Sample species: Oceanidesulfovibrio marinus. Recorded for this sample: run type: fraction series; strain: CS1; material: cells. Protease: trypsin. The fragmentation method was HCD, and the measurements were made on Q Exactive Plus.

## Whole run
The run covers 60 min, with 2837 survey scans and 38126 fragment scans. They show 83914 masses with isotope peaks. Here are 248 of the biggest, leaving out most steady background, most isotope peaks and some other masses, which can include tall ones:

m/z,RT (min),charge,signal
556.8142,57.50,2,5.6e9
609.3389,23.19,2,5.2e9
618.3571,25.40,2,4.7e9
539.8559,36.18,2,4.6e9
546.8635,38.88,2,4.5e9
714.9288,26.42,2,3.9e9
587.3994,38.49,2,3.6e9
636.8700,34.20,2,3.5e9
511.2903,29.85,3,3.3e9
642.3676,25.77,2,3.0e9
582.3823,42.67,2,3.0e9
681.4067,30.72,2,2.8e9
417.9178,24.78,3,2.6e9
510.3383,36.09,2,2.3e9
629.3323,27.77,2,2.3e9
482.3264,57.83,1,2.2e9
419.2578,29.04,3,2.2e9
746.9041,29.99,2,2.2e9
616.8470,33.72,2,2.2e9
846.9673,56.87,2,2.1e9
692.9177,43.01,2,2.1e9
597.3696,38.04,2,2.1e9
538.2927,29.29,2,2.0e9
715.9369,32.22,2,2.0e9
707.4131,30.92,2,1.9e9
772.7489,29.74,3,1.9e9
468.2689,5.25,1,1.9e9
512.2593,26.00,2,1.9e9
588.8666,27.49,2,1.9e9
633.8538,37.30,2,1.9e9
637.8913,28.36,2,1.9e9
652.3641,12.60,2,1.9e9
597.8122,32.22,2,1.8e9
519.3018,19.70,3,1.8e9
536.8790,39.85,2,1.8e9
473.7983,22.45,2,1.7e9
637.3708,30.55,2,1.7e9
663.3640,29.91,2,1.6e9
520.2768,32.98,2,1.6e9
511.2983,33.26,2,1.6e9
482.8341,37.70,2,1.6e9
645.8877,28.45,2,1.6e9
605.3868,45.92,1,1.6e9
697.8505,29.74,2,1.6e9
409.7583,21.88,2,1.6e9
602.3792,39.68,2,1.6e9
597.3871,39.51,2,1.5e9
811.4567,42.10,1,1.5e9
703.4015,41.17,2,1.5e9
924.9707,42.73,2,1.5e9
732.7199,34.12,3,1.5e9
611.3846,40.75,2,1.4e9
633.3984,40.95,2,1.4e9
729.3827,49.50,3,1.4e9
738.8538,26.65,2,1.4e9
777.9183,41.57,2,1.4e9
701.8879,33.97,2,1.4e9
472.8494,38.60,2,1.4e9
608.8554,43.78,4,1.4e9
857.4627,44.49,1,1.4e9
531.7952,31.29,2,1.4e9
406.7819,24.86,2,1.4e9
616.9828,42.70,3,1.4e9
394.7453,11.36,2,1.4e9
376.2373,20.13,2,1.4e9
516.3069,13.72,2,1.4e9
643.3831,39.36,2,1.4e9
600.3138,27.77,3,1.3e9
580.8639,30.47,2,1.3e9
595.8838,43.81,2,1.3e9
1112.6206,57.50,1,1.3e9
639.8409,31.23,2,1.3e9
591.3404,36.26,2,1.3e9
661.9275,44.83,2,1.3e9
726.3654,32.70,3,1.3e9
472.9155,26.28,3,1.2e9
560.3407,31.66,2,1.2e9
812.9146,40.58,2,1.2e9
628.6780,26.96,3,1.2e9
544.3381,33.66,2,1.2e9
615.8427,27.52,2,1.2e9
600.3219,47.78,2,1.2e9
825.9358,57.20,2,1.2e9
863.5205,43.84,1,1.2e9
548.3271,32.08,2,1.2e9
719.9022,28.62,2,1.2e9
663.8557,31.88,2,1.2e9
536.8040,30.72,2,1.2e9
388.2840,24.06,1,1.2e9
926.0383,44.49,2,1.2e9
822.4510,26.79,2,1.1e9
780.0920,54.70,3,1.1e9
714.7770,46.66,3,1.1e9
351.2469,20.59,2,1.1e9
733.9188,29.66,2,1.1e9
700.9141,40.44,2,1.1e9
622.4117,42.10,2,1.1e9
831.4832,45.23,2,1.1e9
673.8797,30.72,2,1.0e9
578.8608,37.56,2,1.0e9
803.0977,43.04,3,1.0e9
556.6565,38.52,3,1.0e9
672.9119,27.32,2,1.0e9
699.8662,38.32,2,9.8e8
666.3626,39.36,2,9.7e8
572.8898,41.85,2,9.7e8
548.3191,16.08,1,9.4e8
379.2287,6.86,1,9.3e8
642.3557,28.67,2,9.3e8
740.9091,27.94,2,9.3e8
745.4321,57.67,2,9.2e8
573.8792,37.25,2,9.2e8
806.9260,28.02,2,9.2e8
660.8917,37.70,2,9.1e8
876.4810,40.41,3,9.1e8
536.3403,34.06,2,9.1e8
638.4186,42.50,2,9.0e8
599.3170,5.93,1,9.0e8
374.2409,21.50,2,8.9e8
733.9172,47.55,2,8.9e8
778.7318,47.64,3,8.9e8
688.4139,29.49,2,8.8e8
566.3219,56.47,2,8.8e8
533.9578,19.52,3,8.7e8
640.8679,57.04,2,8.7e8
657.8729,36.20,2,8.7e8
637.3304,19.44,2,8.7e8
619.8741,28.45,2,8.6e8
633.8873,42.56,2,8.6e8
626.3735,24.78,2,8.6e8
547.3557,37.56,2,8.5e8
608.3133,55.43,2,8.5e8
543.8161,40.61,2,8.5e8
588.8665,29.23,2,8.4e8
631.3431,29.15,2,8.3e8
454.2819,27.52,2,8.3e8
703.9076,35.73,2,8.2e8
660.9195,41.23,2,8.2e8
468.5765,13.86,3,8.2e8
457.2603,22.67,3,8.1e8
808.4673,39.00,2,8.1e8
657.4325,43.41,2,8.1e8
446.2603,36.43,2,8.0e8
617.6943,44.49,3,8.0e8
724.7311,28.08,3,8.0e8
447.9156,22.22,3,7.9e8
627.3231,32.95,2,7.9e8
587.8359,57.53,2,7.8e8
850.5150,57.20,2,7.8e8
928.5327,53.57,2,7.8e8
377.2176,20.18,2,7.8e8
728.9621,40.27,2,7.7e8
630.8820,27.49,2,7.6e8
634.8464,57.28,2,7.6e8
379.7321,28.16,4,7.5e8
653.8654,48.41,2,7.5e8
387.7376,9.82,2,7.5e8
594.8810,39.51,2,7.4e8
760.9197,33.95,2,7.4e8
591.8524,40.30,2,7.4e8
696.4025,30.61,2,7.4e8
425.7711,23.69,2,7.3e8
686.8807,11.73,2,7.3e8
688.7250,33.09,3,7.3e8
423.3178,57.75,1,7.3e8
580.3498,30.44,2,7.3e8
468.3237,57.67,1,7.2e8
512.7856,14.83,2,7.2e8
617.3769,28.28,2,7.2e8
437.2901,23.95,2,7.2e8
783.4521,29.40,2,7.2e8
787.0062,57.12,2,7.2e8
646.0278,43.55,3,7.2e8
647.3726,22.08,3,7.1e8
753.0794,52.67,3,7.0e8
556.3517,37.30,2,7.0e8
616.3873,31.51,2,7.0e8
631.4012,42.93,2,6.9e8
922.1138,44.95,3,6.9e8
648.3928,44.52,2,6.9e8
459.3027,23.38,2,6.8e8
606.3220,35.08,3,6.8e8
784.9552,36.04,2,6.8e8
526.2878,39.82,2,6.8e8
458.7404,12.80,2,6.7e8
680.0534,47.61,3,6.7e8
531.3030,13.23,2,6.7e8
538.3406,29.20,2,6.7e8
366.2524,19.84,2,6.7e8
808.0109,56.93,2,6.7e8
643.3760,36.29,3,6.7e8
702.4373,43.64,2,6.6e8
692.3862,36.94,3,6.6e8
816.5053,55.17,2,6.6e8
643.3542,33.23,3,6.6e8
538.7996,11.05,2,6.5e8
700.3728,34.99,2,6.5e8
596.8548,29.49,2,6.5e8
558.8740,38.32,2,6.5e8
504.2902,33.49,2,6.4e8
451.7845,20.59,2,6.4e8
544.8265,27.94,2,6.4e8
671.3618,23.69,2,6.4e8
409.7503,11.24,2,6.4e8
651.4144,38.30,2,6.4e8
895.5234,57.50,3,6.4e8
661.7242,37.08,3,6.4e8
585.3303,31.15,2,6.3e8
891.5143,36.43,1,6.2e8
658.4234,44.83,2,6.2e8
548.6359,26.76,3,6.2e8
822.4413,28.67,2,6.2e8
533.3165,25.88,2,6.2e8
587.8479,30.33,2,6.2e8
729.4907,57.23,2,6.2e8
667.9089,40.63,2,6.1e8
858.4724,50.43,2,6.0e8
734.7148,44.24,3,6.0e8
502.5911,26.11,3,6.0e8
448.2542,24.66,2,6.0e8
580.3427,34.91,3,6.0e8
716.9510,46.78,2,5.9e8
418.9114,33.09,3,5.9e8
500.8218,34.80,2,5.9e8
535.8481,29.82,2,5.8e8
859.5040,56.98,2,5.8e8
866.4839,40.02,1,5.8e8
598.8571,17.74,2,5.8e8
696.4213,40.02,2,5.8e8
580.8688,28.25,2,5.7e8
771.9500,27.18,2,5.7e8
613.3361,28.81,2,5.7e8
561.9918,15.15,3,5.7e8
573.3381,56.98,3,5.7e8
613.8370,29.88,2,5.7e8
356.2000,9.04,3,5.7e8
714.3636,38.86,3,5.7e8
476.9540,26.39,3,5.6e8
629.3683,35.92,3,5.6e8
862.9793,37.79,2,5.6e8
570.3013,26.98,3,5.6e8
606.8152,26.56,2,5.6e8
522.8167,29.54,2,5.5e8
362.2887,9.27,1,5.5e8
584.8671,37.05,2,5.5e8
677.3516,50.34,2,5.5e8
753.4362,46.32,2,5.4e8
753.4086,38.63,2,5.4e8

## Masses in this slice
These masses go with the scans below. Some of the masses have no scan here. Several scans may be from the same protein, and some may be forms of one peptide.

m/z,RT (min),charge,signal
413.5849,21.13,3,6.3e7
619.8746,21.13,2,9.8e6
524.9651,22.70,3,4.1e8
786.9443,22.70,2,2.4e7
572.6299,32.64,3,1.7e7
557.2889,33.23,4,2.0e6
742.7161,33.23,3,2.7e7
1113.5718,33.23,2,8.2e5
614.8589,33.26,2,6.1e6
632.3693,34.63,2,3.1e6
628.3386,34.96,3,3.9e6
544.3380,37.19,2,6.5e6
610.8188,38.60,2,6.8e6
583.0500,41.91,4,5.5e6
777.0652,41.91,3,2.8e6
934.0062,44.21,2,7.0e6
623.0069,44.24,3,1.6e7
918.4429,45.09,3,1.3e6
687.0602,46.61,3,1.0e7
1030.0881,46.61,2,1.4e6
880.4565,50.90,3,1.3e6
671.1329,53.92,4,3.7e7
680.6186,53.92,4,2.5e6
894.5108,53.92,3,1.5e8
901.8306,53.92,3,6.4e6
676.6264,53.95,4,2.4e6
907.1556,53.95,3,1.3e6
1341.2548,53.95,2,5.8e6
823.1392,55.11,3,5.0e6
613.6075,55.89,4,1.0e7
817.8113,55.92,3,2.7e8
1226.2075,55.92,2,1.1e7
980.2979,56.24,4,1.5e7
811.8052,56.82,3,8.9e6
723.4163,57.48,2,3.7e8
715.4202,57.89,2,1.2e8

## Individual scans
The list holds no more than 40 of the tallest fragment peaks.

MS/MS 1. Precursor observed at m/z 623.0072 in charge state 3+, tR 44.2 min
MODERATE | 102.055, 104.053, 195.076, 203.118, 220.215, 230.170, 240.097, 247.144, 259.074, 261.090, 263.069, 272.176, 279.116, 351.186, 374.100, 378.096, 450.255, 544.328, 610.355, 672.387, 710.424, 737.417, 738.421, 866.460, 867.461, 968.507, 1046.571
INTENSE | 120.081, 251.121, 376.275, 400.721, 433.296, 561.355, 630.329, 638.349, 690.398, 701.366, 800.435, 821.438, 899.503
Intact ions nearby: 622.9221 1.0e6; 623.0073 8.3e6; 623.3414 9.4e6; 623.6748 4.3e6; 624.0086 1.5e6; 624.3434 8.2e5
Leading candidate: [TMT6plex]-EVGDAVVFMEQGK[TMT6plex]
Chance of being right: 0.99
Protein: Peptide ABC transporter ATP-binding protein (DQK91_17570, A0A6P1ZFU4)
Assigned peaks: y1 376.275, y2 433.296, y3 561.355, y4 690.398, y5 821.438, y6 968.507, b4 630.329, b5 701.366, b6 800.435, b7 899.503, b8 1046.571, y3-17 544.328, y4-18 672.387, internal VF 247.144, internal FM-28 251.121, internal ME 261.090, internal FM 279.116, imm(E) 102.055, imm(M) 104.053, imm(F) 120.081, tag ion 230.170

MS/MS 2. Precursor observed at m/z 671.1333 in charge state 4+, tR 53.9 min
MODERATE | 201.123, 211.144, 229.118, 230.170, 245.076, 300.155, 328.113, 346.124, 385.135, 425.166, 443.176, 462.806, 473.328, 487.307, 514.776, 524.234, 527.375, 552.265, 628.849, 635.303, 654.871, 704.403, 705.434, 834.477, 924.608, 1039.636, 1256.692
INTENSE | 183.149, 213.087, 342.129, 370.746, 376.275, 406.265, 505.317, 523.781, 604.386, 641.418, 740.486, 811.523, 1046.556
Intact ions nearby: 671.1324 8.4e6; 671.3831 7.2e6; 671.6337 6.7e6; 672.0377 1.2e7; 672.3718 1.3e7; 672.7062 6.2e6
Leading candidate: [TMT6plex]-ALLGGVAIDETGVPLPDETVEK[TMT6plex]
Chance of being right: 0.99
Protein: 3-isopropylmalate dehydrogenase (leuB, A0A6P1ZGP7)
Assigned peaks: y1 376.275, y2 505.317, y3 604.386, y4 705.434, y5 834.477, y7 1046.556, y7^2 523.781, y9 1256.692, y9^2 628.849, b3 527.375, b5 641.418, b6 740.486, b7 811.523, b8 924.608, b9 1039.636, y2-18 487.307, y7-18^2 514.776, internal PL-28 183.149, internal TV 201.123, internal PL 211.144, internal PD 213.087, internal ID 229.118, internal DE 245.076, internal AID 300.155, internal DET-18 328.113, internal PDE 342.129, internal DET 346.124, internal PDET 443.176, internal PLPDE 552.265, tag ion 230.170

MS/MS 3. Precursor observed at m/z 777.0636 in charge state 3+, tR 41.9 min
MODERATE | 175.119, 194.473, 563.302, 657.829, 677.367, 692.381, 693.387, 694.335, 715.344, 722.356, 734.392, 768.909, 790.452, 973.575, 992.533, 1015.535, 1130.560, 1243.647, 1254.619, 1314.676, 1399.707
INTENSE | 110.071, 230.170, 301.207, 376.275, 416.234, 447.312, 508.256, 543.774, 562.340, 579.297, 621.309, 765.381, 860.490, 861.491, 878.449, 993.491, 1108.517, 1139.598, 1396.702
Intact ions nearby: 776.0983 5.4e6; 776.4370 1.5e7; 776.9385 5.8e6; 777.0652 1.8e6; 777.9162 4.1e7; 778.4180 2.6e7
Leading candidate: [TMT6plex]-TFEN[Deamidated]GVHALDDVNLYVHR
Chance of being right: 0.85
Protein: Peptide ABC transporter ATP-binding protein (DQK91_17570, A0A6P1ZFU4)
Assigned peaks: y1 175.119, y8 1015.535, y9 1130.560, y10 1243.647, b4 722.356, b6 878.449, b7^2 508.256, b8^2 543.774, b10^2 657.829, b11^2 715.344, imm(H) 110.071, tag ion 230.170

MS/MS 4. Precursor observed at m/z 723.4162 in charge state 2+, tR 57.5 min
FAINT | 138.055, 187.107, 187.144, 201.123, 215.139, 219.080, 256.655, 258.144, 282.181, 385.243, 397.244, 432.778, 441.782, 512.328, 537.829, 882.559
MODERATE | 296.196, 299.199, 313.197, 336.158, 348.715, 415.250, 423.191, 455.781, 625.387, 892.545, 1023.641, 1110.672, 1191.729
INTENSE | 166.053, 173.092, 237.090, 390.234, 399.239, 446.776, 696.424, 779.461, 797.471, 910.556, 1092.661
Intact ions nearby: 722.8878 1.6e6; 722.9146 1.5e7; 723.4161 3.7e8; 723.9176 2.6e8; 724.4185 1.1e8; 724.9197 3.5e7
Leading candidate: [TMT6plex]-ANPLATILSVAM[Oxidation]
Chance of being right: 0.99
Protein: 3-isopropylmalate dehydrogenase (leuB, A0A6P1ZGP7)
Assigned peaks: y1 166.053, y2 237.090, y3 336.158, y4 423.191, b2 415.250, b4 625.387, b5 696.424, b6 797.471, b7 910.556, b8 1023.641, b9 1110.672, y2-64 173.092, y2-18 219.080, b6-18 779.461, b7-18 892.545, b9-18 1092.661, b10-18 1191.729, a7 882.559, internal SV 187.107, internal TI-28 187.144, internal LS 201.123, internal TI 215.139, internal SVA 258.144, internal PLA 282.181

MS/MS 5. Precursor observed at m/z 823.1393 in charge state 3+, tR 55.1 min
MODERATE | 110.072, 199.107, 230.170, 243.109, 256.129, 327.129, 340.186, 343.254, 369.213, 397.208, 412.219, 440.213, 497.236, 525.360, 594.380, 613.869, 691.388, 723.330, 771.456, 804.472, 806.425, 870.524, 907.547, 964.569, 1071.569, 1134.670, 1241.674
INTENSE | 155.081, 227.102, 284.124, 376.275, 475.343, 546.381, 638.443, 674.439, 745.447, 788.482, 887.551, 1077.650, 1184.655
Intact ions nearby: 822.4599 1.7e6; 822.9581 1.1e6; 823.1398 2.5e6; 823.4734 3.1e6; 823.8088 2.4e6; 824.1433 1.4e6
Leading candidate: none found

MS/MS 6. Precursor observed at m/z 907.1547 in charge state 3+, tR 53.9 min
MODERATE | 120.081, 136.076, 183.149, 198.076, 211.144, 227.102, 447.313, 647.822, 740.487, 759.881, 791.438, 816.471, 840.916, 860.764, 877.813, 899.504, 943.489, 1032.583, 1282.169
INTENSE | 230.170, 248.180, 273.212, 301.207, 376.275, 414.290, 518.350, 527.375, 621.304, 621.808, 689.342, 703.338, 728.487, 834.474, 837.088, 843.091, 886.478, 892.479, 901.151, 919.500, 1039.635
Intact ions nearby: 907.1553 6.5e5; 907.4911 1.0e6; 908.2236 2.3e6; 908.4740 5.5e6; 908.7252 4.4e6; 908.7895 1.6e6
Leading candidate: [TMT6plex]-ALLGGVAIDETGVPLPDETVEK[TMT6plex], carrying a calcium ion in place of two protons (+37.947 Da) at an undetermined site
Chance of being right: 0.40
Protein: 3-isopropylmalate dehydrogenase (leuB, A0A6P1ZGP7), if the peptide is right
Assigned peaks: y1 376.275, y5 834.474, y9^2 647.822, y13^2 840.916, b1 301.207, b2 414.290, b3 527.375, b6 740.487, b9 1039.635, y5-18 816.471, a1 273.212, precursor-18^3 901.151, tag ion 230.170

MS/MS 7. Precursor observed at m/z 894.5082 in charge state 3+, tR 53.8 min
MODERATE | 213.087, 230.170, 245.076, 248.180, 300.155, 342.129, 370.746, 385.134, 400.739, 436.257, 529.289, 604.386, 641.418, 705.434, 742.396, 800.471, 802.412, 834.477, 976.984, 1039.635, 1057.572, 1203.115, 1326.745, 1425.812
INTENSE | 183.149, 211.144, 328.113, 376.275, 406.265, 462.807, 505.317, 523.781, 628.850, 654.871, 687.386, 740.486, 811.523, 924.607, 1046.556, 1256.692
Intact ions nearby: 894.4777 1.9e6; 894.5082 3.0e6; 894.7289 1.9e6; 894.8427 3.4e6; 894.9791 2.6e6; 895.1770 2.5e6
Same neutral mass as scan 2, in a different charge state and at about the same time. Shared peaks include scan 2's y2, y3, y4, y5, y7, y7^2, y9 and y9^2.
Leading candidate: [TMT6plex]-ALLGGVAIDETGVPLPDETVEK[TMT6plex]
Chance of being right: 0.99
Protein: 3-isopropylmalate dehydrogenase (leuB, A0A6P1ZGP7)
Assigned peaks: y1 376.275, y2 505.317, y3 604.386, y4 705.434, y5 834.477, y7 1046.556, y7^2 523.781, y9 1256.692, y9^2 628.850, b5 641.418, b6 740.486, b7 811.523, b8 924.607, b9 1039.635, b12 1326.745, b13 1425.812, internal PL-28 183.149, internal PL 211.144, internal PD 213.087, internal DE 245.076, internal AID 300.155, internal PDE 342.129, tag ion 230.170

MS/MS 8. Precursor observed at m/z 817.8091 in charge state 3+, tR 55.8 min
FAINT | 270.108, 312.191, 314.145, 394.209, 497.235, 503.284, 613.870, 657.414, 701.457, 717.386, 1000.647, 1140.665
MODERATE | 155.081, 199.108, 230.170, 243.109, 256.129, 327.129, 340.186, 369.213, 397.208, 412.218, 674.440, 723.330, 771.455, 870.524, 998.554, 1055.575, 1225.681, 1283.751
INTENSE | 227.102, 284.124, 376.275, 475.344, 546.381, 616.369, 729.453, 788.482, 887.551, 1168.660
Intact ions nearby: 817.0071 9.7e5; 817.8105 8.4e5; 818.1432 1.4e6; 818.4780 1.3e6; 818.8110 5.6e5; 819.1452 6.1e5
Leading candidate: [TMT6plex]-LC[Carbamidomethyl]LIPGDGIGPEIVNQAVK[TMT6plex]
Chance of being right: 0.99
Protein: 3-isopropylmalate dehydrogenase (leuB, A0A6P1ZGP7)
Assigned peaks: y1 376.275, y2 475.344, y3 546.381, y4 674.440, y5 788.482, y6 887.551, y9^2 613.870, y10 1283.751, b2 503.284, b3 616.369, b4 729.453, b7 998.554, b8 1055.575, b9 1168.660, b10 1225.681, y4-17 657.414, y5-17 771.455, y6-17 870.524, a4 701.457, a9 1140.665, internal PG 155.081, internal PE-28 199.108, internal PE 227.102, internal NQ 243.109, internal PGD 270.108, internal GPE 284.124, internal NQA 314.145, internal PGDG 327.129, internal PEI 340.186, internal IGPE 397.208, internal PGDGIG 497.235, tag ion 230.170

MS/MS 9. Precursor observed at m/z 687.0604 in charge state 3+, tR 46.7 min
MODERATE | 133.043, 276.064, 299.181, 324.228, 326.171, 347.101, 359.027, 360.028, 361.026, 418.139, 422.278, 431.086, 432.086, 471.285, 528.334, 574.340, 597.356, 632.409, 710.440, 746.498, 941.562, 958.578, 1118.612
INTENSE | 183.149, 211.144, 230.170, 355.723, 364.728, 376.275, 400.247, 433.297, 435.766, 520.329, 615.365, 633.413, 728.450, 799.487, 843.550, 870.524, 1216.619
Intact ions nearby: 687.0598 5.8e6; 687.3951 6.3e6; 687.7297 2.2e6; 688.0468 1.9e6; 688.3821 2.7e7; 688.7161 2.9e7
Leading candidate: [TMT6plex]-AAGVSLAAAC[Carbamidomethyl]DPLLSGK[TMT6plex]
Chance of being right: 0.99
Protein: 4-hydroxythreonine-4-phosphate dehydrogenase PdxA (pdxA, A0ABX6NCI3)
Assigned peaks: y1 376.275, y2 433.297, y3 520.329, y4 633.413, y5 746.498, y6 843.550, y6^2 422.278, y7 958.578, y8 1118.612, b4 528.334, b5 615.365, b6 728.450, b7 799.487, b8 870.524, b9 941.562, b11 1216.619, b5-18 597.356, b6-18 710.440, internal PL-28 183.149, internal PL 211.144, internal C[Carbamidomethyl]D 276.064, internal PLL 324.228, internal DPL 326.171, internal AC[Carbamidomethyl]D 347.101, internal AAC[Carbamidomethyl]D 418.139, imm(C(cam)) 133.043, tag ion 230.170

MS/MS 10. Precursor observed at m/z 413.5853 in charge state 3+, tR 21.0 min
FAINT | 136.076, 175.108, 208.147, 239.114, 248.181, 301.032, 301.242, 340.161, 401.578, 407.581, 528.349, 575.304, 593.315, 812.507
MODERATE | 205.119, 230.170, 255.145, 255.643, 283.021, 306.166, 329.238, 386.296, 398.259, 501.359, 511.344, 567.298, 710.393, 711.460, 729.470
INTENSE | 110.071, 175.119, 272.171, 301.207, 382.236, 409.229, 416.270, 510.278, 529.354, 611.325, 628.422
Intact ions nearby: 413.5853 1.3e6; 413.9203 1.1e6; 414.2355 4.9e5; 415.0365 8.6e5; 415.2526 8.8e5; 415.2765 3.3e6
Leading candidate: [TMT6plex]-VSLVTTHPR
Chance of being right: 0.99
Protein: 4-hydroxythreonine-4-phosphate dehydrogenase PdxA (pdxA, A0ABX6NCI3)
Assigned peaks: y1 175.119, y2 272.171, y3 409.229, y3^2 205.119, y4 510.278, y4^2 255.643, y5 611.325, y5^2 306.166, y6 710.393, b1 329.238, b2 416.270, b3 529.354, b4 628.422, b5 729.470, y2-17 255.145, y5-18 593.315, b2-18 398.259, b3-18 511.344, b5-18 711.460, b6-18 812.507, a1 301.242, a3 501.359, precursor-18^3 407.581, internal TH 239.114, internal TTH 340.161, imm(H) 110.071, tag ion 230.170

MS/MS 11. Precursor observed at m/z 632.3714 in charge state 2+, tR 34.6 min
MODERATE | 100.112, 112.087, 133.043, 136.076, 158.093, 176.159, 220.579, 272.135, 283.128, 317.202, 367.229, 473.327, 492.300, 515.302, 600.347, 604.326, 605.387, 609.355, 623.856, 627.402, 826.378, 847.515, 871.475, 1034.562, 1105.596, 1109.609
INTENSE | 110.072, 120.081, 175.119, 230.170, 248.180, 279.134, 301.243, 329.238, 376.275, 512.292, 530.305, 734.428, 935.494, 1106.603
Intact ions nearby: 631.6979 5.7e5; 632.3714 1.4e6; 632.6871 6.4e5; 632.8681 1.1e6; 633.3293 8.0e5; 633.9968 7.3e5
Leading candidate: [TMT6plex]-VYIEIGANR
Chance of being right: 0.90
Protein: NfeD-like C-terminal domain-containing protein (E8L03_11730, A0ABX6NHD8)
Assigned peaks: y1 175.119, y5 530.305, y8 935.494, b1 329.238, b2 492.300, b3 605.387, b4 734.428, b5 847.515, y1-17 158.093, y2-17 272.135, a1 301.243, precursor-17^2 623.856, imm(R-17) 112.087, imm(Y) 136.076, tag ion 230.170

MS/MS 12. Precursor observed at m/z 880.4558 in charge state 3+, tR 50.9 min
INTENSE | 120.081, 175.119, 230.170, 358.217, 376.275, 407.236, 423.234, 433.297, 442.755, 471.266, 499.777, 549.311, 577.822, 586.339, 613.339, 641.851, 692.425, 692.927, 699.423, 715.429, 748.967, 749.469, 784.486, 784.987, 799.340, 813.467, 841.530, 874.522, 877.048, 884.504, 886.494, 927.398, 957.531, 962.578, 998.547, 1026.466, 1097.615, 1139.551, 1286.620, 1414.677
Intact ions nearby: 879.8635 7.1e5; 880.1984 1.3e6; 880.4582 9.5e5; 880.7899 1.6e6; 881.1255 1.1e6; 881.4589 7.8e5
Leading candidate: [TMT6plex]-GAEVLNAGGVGAGAFLVQC[Carbamidomethyl]TDFTR
Chance of being right: 0.99
Protein: SPOR domain-containing protein (DQK91_00675, A0A6P1ZL11)
Assigned peaks: y1 175.119, y3 423.234, y6 799.340, y7 927.398, y8 1026.466, y9 1139.551, y10 1286.620, y12 1414.677, b4 586.339, b5 699.423, b6 813.467, b7 884.504, b9 998.547, b10 1097.615, imm(F) 120.081, tag ion 230.170

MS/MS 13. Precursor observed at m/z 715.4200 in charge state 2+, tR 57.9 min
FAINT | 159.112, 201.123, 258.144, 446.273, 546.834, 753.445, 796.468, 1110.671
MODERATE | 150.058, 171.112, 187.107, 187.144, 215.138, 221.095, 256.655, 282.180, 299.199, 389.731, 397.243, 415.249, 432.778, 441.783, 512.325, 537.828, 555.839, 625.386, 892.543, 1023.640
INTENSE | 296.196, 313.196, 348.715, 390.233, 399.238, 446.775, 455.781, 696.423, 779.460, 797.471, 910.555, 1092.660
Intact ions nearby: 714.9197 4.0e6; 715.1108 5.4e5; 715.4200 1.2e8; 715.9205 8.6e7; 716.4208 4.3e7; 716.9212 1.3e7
Against scan 4, this peptide measures about 15.99 Da lighter. The peaks in common include scan 4's b2, b4, b5, b6, b7, b8 and b9. Moved by the same mass: that scan's y1 to 150.058, y2 to 221.095.
Leading candidate: [TMT6plex]-ANPLATILSVAM
Chance of being right: 0.99
Protein: 3-isopropylmalate dehydrogenase (leuB, A0A6P1ZGP7)
Assigned peaks: y1 150.058, y2 221.095, b2 415.249, b4 625.386, b5 696.423, b6 797.471, b7 910.555, b8 1023.640, b9 1110.671, b2-18 397.243, b6-18 779.460, b7-18 892.543, b9-18 1092.660, internal SVA 258.144, internal PLA 282.180

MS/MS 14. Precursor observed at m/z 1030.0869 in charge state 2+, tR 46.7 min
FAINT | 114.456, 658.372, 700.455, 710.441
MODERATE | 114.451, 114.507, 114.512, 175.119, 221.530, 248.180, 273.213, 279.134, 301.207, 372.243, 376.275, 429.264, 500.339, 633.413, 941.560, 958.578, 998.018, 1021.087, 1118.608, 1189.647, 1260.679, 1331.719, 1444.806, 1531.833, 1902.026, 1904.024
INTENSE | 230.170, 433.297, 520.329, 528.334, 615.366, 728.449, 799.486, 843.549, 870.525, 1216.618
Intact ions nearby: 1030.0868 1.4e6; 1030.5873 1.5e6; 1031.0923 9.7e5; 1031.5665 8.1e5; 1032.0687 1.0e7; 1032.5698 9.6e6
The same neutral mass as scan 9, in a different charge state and at about the same time. The peaks in common include scan 9's b11, y1, y2, y3, y4, y6, y7 and y8.
Leading candidate: [TMT6plex]-AAGVSLAAAC[Carbamidomethyl]DPLLSGK[TMT6plex]
Chance of being right: 0.99
Protein: 4-hydroxythreonine-4-phosphate dehydrogenase PdxA (pdxA, A0ABX6NCI3)
Assigned peaks: y1 376.275, y2 433.297, y3 520.329, y4 633.413, y6 843.549, y7 958.578, y8 1118.608, y9 1189.647, y10 1260.679, y11 1331.719, y12 1444.806, y13 1531.833, b1 301.207, b2 372.243, b3 429.264, b4 528.334, b5 615.366, b6 728.449, b7 799.486, b8 870.525, b9 941.560, b11 1216.618, b6-18 710.441, a1 273.213, a4 500.339, a6 700.455, precursor-18^2 1021.087, tag ion 230.170

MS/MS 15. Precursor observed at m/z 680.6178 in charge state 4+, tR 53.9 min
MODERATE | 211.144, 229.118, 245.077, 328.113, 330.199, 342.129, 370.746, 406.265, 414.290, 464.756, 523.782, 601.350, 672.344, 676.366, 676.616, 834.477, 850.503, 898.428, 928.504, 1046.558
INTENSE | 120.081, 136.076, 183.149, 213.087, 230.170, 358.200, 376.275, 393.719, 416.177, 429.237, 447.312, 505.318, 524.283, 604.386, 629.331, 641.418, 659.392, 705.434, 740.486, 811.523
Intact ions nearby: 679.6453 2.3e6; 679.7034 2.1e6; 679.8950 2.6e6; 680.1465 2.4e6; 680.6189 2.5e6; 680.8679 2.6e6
Against scan 2, this peptide measures about 37.94 Da heavier. Shared peaks include scan 2's b7, y1, y2, y3, y4, y5, y7 and y7^2.
Leading candidate: [TMT6plex]-ALLGGVAIDETGVPLPDETVEK[TMT6plex] with a calcium ion in place of two protons (+37.947 Da); the site is not settled
Chance of being right: 0.90
Protein: 3-isopropylmalate dehydrogenase (leuB, A0A6P1ZGP7)
Assigned peaks: y1 376.275, y2 505.318, y3 604.386, y4 705.434, y5 834.477, y7 1046.558, y7^2 523.782, y14^2 898.428, b2 414.290, b5 641.418, b6 740.486, b7 811.523, precursor-17^4 676.366, internal PL-28 183.149, internal PL 211.144, internal PD 213.087, internal ID 229.118, internal DE 245.077, internal PDE 342.129, tag ion 230.170, y7^2 iso1 524.283, precursor-17^4 iso1 676.616

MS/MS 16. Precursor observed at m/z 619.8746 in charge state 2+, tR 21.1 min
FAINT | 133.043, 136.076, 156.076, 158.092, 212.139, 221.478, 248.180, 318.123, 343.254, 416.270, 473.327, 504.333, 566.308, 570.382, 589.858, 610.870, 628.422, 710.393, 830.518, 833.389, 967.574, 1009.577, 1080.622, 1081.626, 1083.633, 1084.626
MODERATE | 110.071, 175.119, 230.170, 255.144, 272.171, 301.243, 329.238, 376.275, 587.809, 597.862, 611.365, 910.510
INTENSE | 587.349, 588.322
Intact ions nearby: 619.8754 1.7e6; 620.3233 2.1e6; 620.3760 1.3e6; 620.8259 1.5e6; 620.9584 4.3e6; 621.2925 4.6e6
The same neutral mass as scan 10, in a different charge state and at about the same time. Shared peaks include scan 10's b1, b2, b4, y1, y2 and y6.
Leading candidate: [TMT6plex]-VSLVTTHPR
Chance of being right: 0.99
Protein: 4-hydroxythreonine-4-phosphate dehydrogenase PdxA (pdxA, A0ABX6NCI3)
Assigned peaks: y1 175.119, y2 272.171, y6 710.393, y8 910.510, b1 329.238, b2 416.270, b4 628.422, b6 830.518, b7 967.574, y1-17 158.092, y2-17 255.144, a1 301.243, precursor-18^2 610.870, precursor-17^2 611.365, imm(H) 110.071, tag ion 230.170

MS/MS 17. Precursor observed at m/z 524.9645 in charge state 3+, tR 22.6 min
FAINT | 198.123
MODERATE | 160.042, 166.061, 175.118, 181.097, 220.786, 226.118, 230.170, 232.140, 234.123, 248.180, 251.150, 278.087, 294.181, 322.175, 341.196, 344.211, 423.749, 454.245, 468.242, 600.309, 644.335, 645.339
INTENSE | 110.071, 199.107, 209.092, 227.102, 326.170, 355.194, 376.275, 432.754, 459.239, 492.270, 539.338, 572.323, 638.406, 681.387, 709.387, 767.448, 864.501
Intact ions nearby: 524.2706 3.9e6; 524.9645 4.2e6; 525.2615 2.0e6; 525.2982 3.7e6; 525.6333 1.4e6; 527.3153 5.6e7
Leading candidate: [TMT6plex]-NDIHPEVYK[TMT6plex]
Chance of being right: 0.99
Protein: Large ribosomal subunit protein bL31 (rpmE, A0A6P1ZBY8)
Assigned peaks: y1 376.275, y2 539.338, y3 638.406, y4 767.448, y5 864.501, y5^2 432.754, b1 344.211, b2 459.239, b3 572.323, b4 709.387, b4^2 355.194, b6^2 468.242, y5-18^2 423.749, a4 681.387, internal PE-28 199.107, internal PE-18 209.092, internal PE 227.102, internal IH 251.150, internal PEV 326.170, imm(H) 110.071, tag ion 230.170

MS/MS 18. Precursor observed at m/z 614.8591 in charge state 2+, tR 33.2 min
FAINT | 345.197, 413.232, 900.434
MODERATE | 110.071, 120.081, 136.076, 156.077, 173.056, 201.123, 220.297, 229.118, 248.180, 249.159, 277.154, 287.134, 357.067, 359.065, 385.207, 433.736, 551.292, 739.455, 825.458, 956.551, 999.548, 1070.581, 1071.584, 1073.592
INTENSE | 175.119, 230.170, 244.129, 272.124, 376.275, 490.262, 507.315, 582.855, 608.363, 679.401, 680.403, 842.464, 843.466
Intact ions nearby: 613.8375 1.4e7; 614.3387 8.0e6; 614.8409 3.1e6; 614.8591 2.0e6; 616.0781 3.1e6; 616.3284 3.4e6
Leading candidate: [TMT6plex]-PLALDSVER
Chance of being right: 0.55
Protein: Spore protein YkvP/CgeB glycosyl transferase-like domain-containing protein (DQK91_06600, A0A6P1ZIG8), if the peptide is right
Assigned peaks: y1 175.119, y4 490.262, b5 739.455, y2-17 287.134, tag ion 230.170

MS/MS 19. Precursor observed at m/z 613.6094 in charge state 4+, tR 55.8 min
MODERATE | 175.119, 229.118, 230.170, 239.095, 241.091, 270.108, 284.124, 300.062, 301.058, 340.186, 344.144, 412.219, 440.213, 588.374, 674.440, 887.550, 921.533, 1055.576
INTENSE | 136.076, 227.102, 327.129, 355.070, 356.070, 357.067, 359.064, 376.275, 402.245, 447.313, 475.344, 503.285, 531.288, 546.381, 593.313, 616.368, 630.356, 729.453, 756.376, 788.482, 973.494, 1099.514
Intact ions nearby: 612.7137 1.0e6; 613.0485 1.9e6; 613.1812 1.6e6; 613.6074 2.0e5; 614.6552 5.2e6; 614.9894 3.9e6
The same neutral mass as scan 8, in a different charge state and at about the same time. Shared peaks include scan 8's b4, b8, y1, y2, y3, y4, y5 and y6.
Leading candidate: [TMT6plex]-LC[Carbamidomethyl]LIPGDGIGPEIVNQAVK[TMT6plex]
Chance of being right: 0.99
Protein: 3-isopropylmalate dehydrogenase (leuB, A0A6P1ZGP7)
Assigned peaks: y1 376.275, y2 475.344, y3 546.381, y4 674.440, y5 788.482, y6 887.550, b2 503.285, b3 616.368, b4 729.453, b8 1055.576, a3 588.374, internal PGD 270.108, internal GPE 284.124, internal PGDG 327.129, internal PEI 340.186, internal PGDGI 440.213, tag ion 230.170

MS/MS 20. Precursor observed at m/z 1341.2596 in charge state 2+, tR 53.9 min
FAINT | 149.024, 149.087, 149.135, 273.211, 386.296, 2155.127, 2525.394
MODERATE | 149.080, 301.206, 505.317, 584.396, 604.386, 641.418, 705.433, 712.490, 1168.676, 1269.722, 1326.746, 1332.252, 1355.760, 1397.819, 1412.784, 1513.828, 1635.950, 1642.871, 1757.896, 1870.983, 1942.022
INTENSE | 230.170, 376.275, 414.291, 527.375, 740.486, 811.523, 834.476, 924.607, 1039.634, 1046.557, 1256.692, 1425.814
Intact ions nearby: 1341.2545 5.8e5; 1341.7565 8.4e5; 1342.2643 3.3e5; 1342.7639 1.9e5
The same neutral mass as scan 2, at another charge and at about the same time. Shared peaks include that scan's b9, y1, y2, y3, y4, y5, y7 and y9.
Leading candidate: [TMT6plex]-ALLGGVAIDETGVPLPDETVEK[TMT6plex]
Chance of being right: 0.99
Protein: 3-isopropylmalate dehydrogenase (leuB, A0A6P1ZGP7)
Assigned peaks: y1 376.275, y2 505.317, y3 604.386, y4 705.433, y5 834.476, y7 1046.557, y9 1256.692, y10 1355.760, y11 1412.784, y12 1513.828, y13 1642.871, y14 1757.896, y15 1870.983, y16 1942.022, y19 2155.127, b1 301.206, b2 414.291, b3 527.375, b4 584.396, b5 641.418, b6 740.486, b7 811.523, b8 924.607, b9 1039.634, b10 1168.676, b11 1269.722, b12 1326.746, b13 1425.814, b15 1635.950, a1 273.211, a2 386.296, a6 712.490, a13 1397.819, precursor-18^2 1332.252, tag ion 230.170

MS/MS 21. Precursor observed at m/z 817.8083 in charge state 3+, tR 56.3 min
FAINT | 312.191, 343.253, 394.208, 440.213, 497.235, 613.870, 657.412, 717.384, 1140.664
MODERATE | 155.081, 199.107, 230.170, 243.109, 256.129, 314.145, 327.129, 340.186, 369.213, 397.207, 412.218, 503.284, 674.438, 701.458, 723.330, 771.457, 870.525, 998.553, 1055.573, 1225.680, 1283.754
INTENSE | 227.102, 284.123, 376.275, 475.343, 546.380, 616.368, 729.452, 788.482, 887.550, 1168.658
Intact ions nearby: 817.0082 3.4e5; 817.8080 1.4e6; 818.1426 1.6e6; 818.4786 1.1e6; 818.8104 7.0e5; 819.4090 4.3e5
The same precursor as scan 8. Recurring here: scan 8's y1, y2, y3, y4, y5, y6, y9^2 and y10.
Leading candidate: [TMT6plex]-LC[Carbamidomethyl]LIPGDGIGPEIVNQAVK[TMT6plex]
Chance of being right: 0.99
Protein: 3-isopropylmalate dehydrogenase (leuB, A0A6P1ZGP7)
Assigned peaks: y1 376.275, y2 475.343, y3 546.380, y4 674.438, y5 788.482, y6 887.550, y9^2 613.870, y10 1283.754, b1 343.253, b2 503.284, b3 616.368, b4 729.452, b7 998.553, b8 1055.573, b9 1168.658, b10 1225.680, y4-17 657.412, y5-17 771.457, y6-17 870.525, a4 701.458, a9 1140.664, internal PG 155.081, internal PE-28 199.107, internal PE 227.102, internal NQ 243.109, internal GPE 284.123, internal NQA 314.145, internal PGDG 327.129, internal PEI 340.186, internal IGPE 397.207, internal PGDGI 440.213, internal PGDGIG 497.235, tag ion 230.170

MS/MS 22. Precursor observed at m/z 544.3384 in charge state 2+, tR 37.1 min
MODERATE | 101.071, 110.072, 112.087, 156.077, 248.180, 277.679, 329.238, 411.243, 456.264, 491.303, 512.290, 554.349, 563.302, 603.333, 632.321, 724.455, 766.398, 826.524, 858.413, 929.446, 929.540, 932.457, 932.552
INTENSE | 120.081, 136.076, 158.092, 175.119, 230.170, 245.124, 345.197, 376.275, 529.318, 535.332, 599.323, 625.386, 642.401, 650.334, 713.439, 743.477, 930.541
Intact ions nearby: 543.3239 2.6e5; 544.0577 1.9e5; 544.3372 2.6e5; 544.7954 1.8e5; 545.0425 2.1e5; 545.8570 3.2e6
Leading candidate: [TMT6plex]-DLALALSR
Chance of being right: 0.99
Protein: Response regulatory domain-containing protein (DQK91_21285, A0A6P1ZEE5)
Assigned peaks: y1 175.119, y7 743.477, b1 345.197, b3 529.318, b4 642.401, b5 713.439, b6 826.524, y1-17 158.092, y2-17 245.124, precursor-18^2 535.332, imm(R-17) 112.087, tag ion 230.170

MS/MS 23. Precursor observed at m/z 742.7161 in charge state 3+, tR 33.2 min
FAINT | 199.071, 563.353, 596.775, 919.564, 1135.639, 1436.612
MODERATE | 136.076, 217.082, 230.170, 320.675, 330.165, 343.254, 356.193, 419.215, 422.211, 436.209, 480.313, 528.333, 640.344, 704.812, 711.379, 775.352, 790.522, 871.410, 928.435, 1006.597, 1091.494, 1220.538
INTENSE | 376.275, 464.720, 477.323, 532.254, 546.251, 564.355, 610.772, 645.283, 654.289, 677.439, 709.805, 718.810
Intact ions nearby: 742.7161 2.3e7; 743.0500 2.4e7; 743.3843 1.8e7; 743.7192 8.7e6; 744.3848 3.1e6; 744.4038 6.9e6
Leading candidate: [TMT6plex]-IHC[Carbamidomethyl]AC[Carbamidomethyl]GYESELLSTK[TMT6plex]
Chance of being right: 0.99
Protein: Large ribosomal subunit protein bL31 (rpmE, A0A6P1ZBY8)
Assigned peaks: y1 376.275, y2 477.323, y3 564.355, y4 677.439, y5 790.522, y6 919.564, y7 1006.597, y8 1135.639, b1 343.254, b2 480.313, b3 640.344, b3^2 320.675, b4 711.379, b4^2 356.193, b5 871.410, b5^2 436.209, b6 928.435, b6^2 464.720, b7 1091.494, b7^2 546.251, b8 1220.538, b8^2 610.772, b9^2 654.289, b10 1436.612, b10^2 718.810, b11^2 775.352, b9-18^2 645.283, b10-18^2 709.805, internal ES-18 199.071, internal ES 217.082, internal SEL 330.165, imm(Y) 136.076, tag ion 230.170

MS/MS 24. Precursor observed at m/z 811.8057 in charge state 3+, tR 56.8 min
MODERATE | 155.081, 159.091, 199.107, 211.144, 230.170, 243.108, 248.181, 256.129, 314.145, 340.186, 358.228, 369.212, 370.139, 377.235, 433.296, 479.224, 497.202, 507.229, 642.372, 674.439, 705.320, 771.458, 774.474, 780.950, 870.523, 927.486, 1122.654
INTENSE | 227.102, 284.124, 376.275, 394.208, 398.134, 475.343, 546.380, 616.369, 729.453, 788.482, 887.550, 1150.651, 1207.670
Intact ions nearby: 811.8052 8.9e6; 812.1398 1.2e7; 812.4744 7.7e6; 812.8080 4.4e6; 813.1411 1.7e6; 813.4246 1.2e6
Compared with scan 21, the neutral mass is about 18.01 Da lighter. Recurring here: that scan's b3, b4, y1, y2, y3, y4, y5 and y6. Moved by the same mass: scan 21's b9 to 1150.651, b10 to 1207.670.
Leading candidate: [TMT6plex]-LC[Carbamidomethyl]LIPGD[Dehydrated]GIGPEIVNQAVK[TMT6plex]
Chance of being right: 0.80
Protein: 3-isopropylmalate dehydrogenase (leuB, A0A6P1ZGP7), if the peptide is right
Assigned peaks: y1 376.275, y2 475.343, y3 546.380, y4 674.439, y5 788.482, y6 887.550, b3 616.369, b4 729.453, b9 1150.651, b10 1207.670, y5-17 771.458, y6-17 870.523, a9 1122.654, internal PG 155.081, internal PE-28 199.107, internal IP 211.144, internal PE 227.102, internal NQ 243.108, internal GPE 284.124, internal NQA 314.145, internal PEI 340.186, internal PGD[Dehydrated]GIG 479.224, tag ion 230.170

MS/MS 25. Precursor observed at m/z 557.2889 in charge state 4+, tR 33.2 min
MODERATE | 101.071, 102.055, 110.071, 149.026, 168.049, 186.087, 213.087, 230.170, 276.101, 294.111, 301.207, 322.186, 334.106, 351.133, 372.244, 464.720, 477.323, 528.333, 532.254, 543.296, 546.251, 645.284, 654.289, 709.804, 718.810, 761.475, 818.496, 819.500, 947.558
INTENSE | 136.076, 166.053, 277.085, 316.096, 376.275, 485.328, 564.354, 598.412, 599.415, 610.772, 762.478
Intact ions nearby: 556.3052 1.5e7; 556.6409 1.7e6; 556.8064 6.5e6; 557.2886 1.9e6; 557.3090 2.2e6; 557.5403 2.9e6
The same neutral mass as scan 23, at another charge and at about the same time. Shared peaks include scan 23's b6^2, b7^2, b8^2, b9^2, b10^2, y1, y2 and y3.
Leading candidate: [TMT6plex]-IHC[Carbamidomethyl]AC[Carbamidomethyl]GYESELLSTK[TMT6plex]
Chance of being right: 0.99
Protein: Large ribosomal subunit protein bL31 (rpmE, A0A6P1ZBY8)
Assigned peaks: y1 376.275, y2 477.323, y3 564.354, b6^2 464.720, b7^2 546.251, b8^2 610.772, b9^2 654.289, b10^2 718.810, b9-18^2 645.284, b10-18^2 709.804, imm(E) 102.055, imm(H) 110.071, imm(Y) 136.076, tag ion 230.170

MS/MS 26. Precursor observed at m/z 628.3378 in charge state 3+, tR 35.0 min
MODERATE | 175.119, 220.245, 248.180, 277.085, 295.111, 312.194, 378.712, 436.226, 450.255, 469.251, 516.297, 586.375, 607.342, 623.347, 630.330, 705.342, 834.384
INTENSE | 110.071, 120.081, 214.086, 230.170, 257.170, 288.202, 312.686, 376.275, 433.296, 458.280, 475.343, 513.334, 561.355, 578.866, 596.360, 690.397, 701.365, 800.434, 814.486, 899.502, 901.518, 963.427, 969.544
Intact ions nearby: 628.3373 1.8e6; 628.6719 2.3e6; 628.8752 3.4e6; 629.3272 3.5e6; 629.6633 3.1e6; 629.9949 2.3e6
Compared with scan 1, the neutral mass is about 15.99 Da heavier. Shared peaks include that scan's b4, b5, b6, b7, y1, y2, y3 and y4.
Leading candidate: [TMT6plex]-EVGDAVVFM[Oxidation]EQGK[TMT6plex]
Chance of being right: 0.99
Protein: Peptide ABC transporter ATP-binding protein (DQK91_17570, A0A6P1ZFU4)
Assigned peaks: y1 376.275, y2 433.296, y3 561.355, y4 690.397, b2 458.280, b4 630.330, b5 701.365, b6 800.434, b7 899.502, imm(F) 120.081, tag ion 230.170

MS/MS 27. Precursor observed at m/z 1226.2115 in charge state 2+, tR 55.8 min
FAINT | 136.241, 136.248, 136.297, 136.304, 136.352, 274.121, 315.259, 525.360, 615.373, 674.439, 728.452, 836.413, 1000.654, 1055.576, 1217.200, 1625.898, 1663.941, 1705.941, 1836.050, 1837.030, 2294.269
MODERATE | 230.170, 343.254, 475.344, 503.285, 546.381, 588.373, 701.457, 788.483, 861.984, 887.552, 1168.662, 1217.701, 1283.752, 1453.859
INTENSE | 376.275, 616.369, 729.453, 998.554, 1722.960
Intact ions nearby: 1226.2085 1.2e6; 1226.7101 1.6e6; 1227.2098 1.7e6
Same neutral mass as scan 19, in a different charge state and at about the same time. Recurring here: that scan's b4, b8, y1, y2, y3, y4, y5 and y6.
Leading candidate: [TMT6plex]-LC[Carbamidomethyl]LIPGDGIGPEIVNQAVK[TMT6plex]
Chance of being right: 0.99
Protein: 3-isopropylmalate dehydrogenase (leuB, A0A6P1ZGP7)
Assigned peaks: y1 376.275, y2 475.344, y3 546.381, y4 674.439, y5 788.483, y6 887.552, y10 1283.752, y12 1453.859, y14 1625.898, y15 1722.960, y15^2 861.984, y16 1836.050, b1 343.254, b2 503.285, b3 616.369, b4 729.453, b7 998.554, b8 1055.576, b9 1168.662, b14 1663.941, y15-17 1705.941, a1 315.259, a3 588.373, a4 701.457, precursor-18^2 1217.200, precursor-17^2 1217.701, internal C[Carbamidomethyl]L 274.121, tag ion 230.170

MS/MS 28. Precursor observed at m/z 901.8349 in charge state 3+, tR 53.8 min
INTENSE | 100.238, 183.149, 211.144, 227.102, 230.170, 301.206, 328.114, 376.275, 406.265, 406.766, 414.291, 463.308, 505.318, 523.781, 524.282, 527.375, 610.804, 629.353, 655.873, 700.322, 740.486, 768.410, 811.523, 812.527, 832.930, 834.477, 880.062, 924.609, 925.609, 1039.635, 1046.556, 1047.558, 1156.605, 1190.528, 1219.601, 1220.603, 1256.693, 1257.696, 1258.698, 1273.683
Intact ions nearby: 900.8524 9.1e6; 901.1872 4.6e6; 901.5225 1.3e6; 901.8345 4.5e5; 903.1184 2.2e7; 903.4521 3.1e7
Against scan 20, the neutral mass is about 21.98 Da heavier. Shared peaks include that scan's b7, b8, b9, y1, y2, y5, y7 and y9.
Leading candidate: [TMT6plex]-ALLGGVAIDETGVPLPDETVEK[TMT6plex] + a sodium ion in place of a proton (+21.982 Da) (site open)
Chance of being right: 0.90
Protein: 3-isopropylmalate dehydrogenase (leuB, A0A6P1ZGP7)
Assigned peaks: y1 376.275, y2 505.318, y5 834.477, y7 1046.556, y7^2 523.781, y9 1256.693, y13^2 832.930, b1 301.206, b2 414.291, b3 527.375, b6 740.486, b7 811.523, b8 924.609, b9 1039.635, tag ion 230.170, y7^2 iso1 524.282, y7 iso1 1047.558

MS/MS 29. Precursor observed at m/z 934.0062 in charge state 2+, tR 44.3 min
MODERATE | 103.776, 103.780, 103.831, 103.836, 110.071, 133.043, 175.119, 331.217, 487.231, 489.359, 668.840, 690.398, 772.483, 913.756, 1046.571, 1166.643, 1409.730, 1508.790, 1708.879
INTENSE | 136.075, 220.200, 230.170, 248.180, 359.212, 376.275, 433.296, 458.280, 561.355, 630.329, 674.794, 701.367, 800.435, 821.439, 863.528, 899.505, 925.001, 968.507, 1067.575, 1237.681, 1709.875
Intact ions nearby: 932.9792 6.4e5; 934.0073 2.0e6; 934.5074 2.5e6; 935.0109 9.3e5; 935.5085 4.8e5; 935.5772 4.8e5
The same neutral mass as scan 1, at another charge and at about the same time. The peaks in common include scan 1's b7, b8, y1, y2, y3, y4, y5 and y6.
Leading candidate: [TMT6plex]-EVGDAVVFMEQGK[TMT6plex]
Chance of being right: 0.99
Protein: Peptide ABC transporter ATP-binding protein (DQK91_17570, A0A6P1ZFU4)
Assigned peaks: y1 376.275, y2 433.296, y3 561.355, y4 690.398, y5 821.439, y6 968.507, y7 1067.575, y8 1166.643, y9 1237.681, y11 1409.730, y12 1508.790, b1 359.212, b2 458.280, b4 630.329, b5 701.367, b6 800.435, b7 899.505, b8 1046.571, a1 331.217, precursor-18^2 925.001, tag ion 230.170

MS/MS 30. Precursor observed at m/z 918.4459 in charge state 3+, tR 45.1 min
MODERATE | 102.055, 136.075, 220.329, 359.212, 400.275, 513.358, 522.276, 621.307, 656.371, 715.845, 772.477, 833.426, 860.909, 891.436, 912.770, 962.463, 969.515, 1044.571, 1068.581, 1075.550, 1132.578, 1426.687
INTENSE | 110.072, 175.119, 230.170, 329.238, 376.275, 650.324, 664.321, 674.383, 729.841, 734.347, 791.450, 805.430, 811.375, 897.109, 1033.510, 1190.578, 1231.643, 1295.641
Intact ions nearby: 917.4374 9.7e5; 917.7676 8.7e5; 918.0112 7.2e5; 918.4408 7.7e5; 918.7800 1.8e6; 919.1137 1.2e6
Leading candidate: [TMT6plex]-EYPDVELDHMYVDNAAM[Oxidation]QLVR
Chance of being right: 0.99
Protein: 3-isopropylmalate dehydrogenase (leuB, A0A6P1ZGP7)
Assigned peaks: y1 175.119, y9 1033.510, y10 1132.578, y11 1295.641, y12 1426.687, b1 359.212, b2 522.276, b5 833.426, b6 962.463, b7 1075.550, b8 1190.578, b9^2 664.321, b10^2 729.841, b11^2 811.375, b12^2 860.909, y9-64 969.515, y10-64 1068.581, y11-64 1231.643, a5 805.430, precursor-64^3 897.109, precursor-17^3 912.770, imm(E) 102.055, imm(H) 110.072, imm(Y) 136.075, tag ion 230.170

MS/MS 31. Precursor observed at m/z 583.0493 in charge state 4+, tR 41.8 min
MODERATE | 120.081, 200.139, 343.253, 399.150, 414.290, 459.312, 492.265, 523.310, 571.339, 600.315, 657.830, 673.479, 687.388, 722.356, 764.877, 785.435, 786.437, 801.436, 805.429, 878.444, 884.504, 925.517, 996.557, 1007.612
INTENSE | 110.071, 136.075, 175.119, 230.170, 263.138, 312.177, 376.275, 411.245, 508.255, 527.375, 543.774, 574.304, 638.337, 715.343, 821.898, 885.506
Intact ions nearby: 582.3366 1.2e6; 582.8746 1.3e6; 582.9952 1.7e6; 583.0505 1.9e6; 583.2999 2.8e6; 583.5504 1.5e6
Same neutral mass as scan 3, at another charge and at about the same time. The peaks in common include that scan's b4, b6, b7^2, b8^2, b10^2, b11^2 and y1.
Leading candidate: [TMT6plex]-TFEN[Deamidated]GVHALDDVNLYVHR
Chance of being right: 0.95
Protein: Peptide ABC transporter ATP-binding protein (DQK91_17570, A0A6P1ZFU4)
Assigned peaks: y1 175.119, y2 312.177, y3 411.245, y4 574.304, y5 687.388, y6 801.436, b4 722.356, b6 878.444, b7^2 508.255, b8^2 543.774, b9^2 600.315, b10^2 657.830, b11^2 715.343, b12^2 764.877, b13^2 821.898, internal YV 263.138, imm(H) 110.071, imm(F) 120.081, imm(Y) 136.075, tag ion 230.170

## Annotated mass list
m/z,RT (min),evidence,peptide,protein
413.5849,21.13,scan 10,[TMT6plex]-VSLVTTHPR,pdxA
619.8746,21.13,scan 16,[TMT6plex]-VSLVTTHPR,pdxA
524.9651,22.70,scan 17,[TMT6plex]-NDIHPEVYK[TMT6plex],rpmE
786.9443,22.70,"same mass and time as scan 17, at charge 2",[TMT6plex]-NDIHPEVYK[TMT6plex],rpmE
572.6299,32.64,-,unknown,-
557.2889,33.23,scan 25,[TMT6plex]-IHC[Carbamidomethyl]AC[Carbamidomethyl]GYESELLSTK[TMT6plex],rpmE
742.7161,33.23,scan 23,[TMT6plex]-IHC[Carbamidomethyl]AC[Carbamidomethyl]GYESELLSTK[TMT6plex],rpmE
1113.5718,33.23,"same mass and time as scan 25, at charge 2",[TMT6plex]-IHC[Carbamidomethyl]AC[Carbamidomethyl]GYESELLSTK[TMT6plex],rpmE
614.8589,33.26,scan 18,[TMT6plex]-PLALDSVER (uncertain),"Spore protein YkvP/CgeB glycosyl transferase-like domain-containing protein (A0A6P1ZIG8), if the peptide is right"
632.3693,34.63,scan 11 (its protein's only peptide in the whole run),[TMT6plex]-VYIEIGANR,NfeD-like C-terminal domain-containing protein (A0ABX6NHD8) (rests on one peptide)
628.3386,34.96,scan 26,[TMT6plex]-EVGDAVVFM[Oxidation]EQGK[TMT6plex],Peptide ABC transporter ATP-binding protein (A0A6P1ZFU4)
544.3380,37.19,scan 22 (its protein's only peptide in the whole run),[TMT6plex]-DLALALSR,Response regulatory domain-containing protein (A0A6P1ZEE5) (rests on one peptide)
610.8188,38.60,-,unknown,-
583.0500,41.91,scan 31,[TMT6plex]-TFEN[Deamidated]GVHALDDVNLYVHR,Peptide ABC transporter ATP-binding protein (A0A6P1ZFU4)
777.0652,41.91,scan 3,[TMT6plex]-TFEN[Deamidated]GVHALDDVNLYVHR,Peptide ABC transporter ATP-binding protein (A0A6P1ZFU4)
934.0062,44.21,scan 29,[TMT6plex]-EVGDAVVFMEQGK[TMT6plex],Peptide ABC transporter ATP-binding protein (A0A6P1ZFU4)
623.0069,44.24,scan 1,[TMT6plex]-EVGDAVVFMEQGK[TMT6plex],Peptide ABC transporter ATP-binding protein (A0A6P1ZFU4)
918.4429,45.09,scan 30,[TMT6plex]-EYPDVELDHMYVDNAAM[Oxidation]QLVR,leuB
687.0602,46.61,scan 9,[TMT6plex]-AAGVSLAAAC[Carbamidomethyl]DPLLSGK[TMT6plex],pdxA
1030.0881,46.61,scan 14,[TMT6plex]-AAGVSLAAAC[Carbamidomethyl]DPLLSGK[TMT6plex],pdxA
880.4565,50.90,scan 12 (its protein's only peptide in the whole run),[TMT6plex]-GAEVLNAGGVGAGAFLVQC[Carbamidomethyl]TDFTR,SPOR domain-containing protein (A0A6P1ZL11) (rests on one peptide)
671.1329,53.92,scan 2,[TMT6plex]-ALLGGVAIDETGVPLPDETVEK[TMT6plex],leuB
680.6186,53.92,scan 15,"[TMT6plex]-ALLGGVAIDETGVPLPDETVEK[TMT6plex] plus a calcium ion in place of two protons (+37.947 Da), site not determined",leuB
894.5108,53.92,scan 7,[TMT6plex]-ALLGGVAIDETGVPLPDETVEK[TMT6plex],leuB
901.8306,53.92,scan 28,"[TMT6plex]-ALLGGVAIDETGVPLPDETVEK[TMT6plex], carrying a sodium ion in place of a proton (+21.982 Da) at an undetermined site",leuB
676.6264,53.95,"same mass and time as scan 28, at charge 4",[TMT6plex]-ALLGGVAIDETGVPLPDETVEK[TMT6plex] with a sodium ion in place of a proton (+21.982 Da) (unlocalised),leuB
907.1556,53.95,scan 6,[TMT6plex]-ALLGGVAIDETGVPLPDETVEK[TMT6plex] with a calcium ion in place of two protons (+37.947 Da) (unlocalised) (only a guess),"leuB, if the peptide is right"
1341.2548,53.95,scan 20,[TMT6plex]-ALLGGVAIDETGVPLPDETVEK[TMT6plex],leuB
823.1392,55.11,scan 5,unknown,-
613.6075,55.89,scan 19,[TMT6plex]-LC[Carbamidomethyl]LIPGDGIGPEIVNQAVK[TMT6plex],leuB
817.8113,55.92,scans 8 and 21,[TMT6plex]-LC[Carbamidomethyl]LIPGDGIGPEIVNQAVK[TMT6plex],leuB
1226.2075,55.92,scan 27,[TMT6plex]-LC[Carbamidomethyl]LIPGDGIGPEIVNQAVK[TMT6plex],leuB
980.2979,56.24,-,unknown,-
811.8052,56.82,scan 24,[TMT6plex]-LC[Carbamidomethyl]LIPGD[Dehydrated]GIGPEIVNQAVK[TMT6plex] (uncertain),"leuB, if the peptide is right"
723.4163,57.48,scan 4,[TMT6plex]-ANPLATILSVAM[Oxidation],leuB
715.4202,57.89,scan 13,[TMT6plex]-ANPLATILSVAM,leuB

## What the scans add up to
- Scans 1, 3, 26, 29 and 31: 2 peptides of Peptide ABC transporter ATP-binding protein (DQK91_17570, A0A6P1ZFU4). These scans cover residues 38-55 and 230-242 of its 269 residues.
- Scans 2, 4, 7, 8, 13, 15, 19, 20, 21, 27, 28 and 30: 4 peptides of 3-isopropylmalate dehydrogenase (leuB, A0A6P1ZGP7). These scans cover residues 5-23, 41-62, 212-232 and 293-304 of its 358 residues. Scans 6 and 24 may belong here too.
- Scans 9, 10, 14 and 16: 2 peptides of 4-hydroxythreonine-4-phosphate dehydrogenase PdxA (pdxA, A0ABX6NCI3). These scans cover residues 101-117 and 167-175 of its 343 residues.
- Scans 17, 23 and 25: 2 peptides of Large ribosomal subunit protein bL31 (rpmE, A0A6P1ZBY8). These scans cover residues 3-11 and 14-28 of its 74 residues.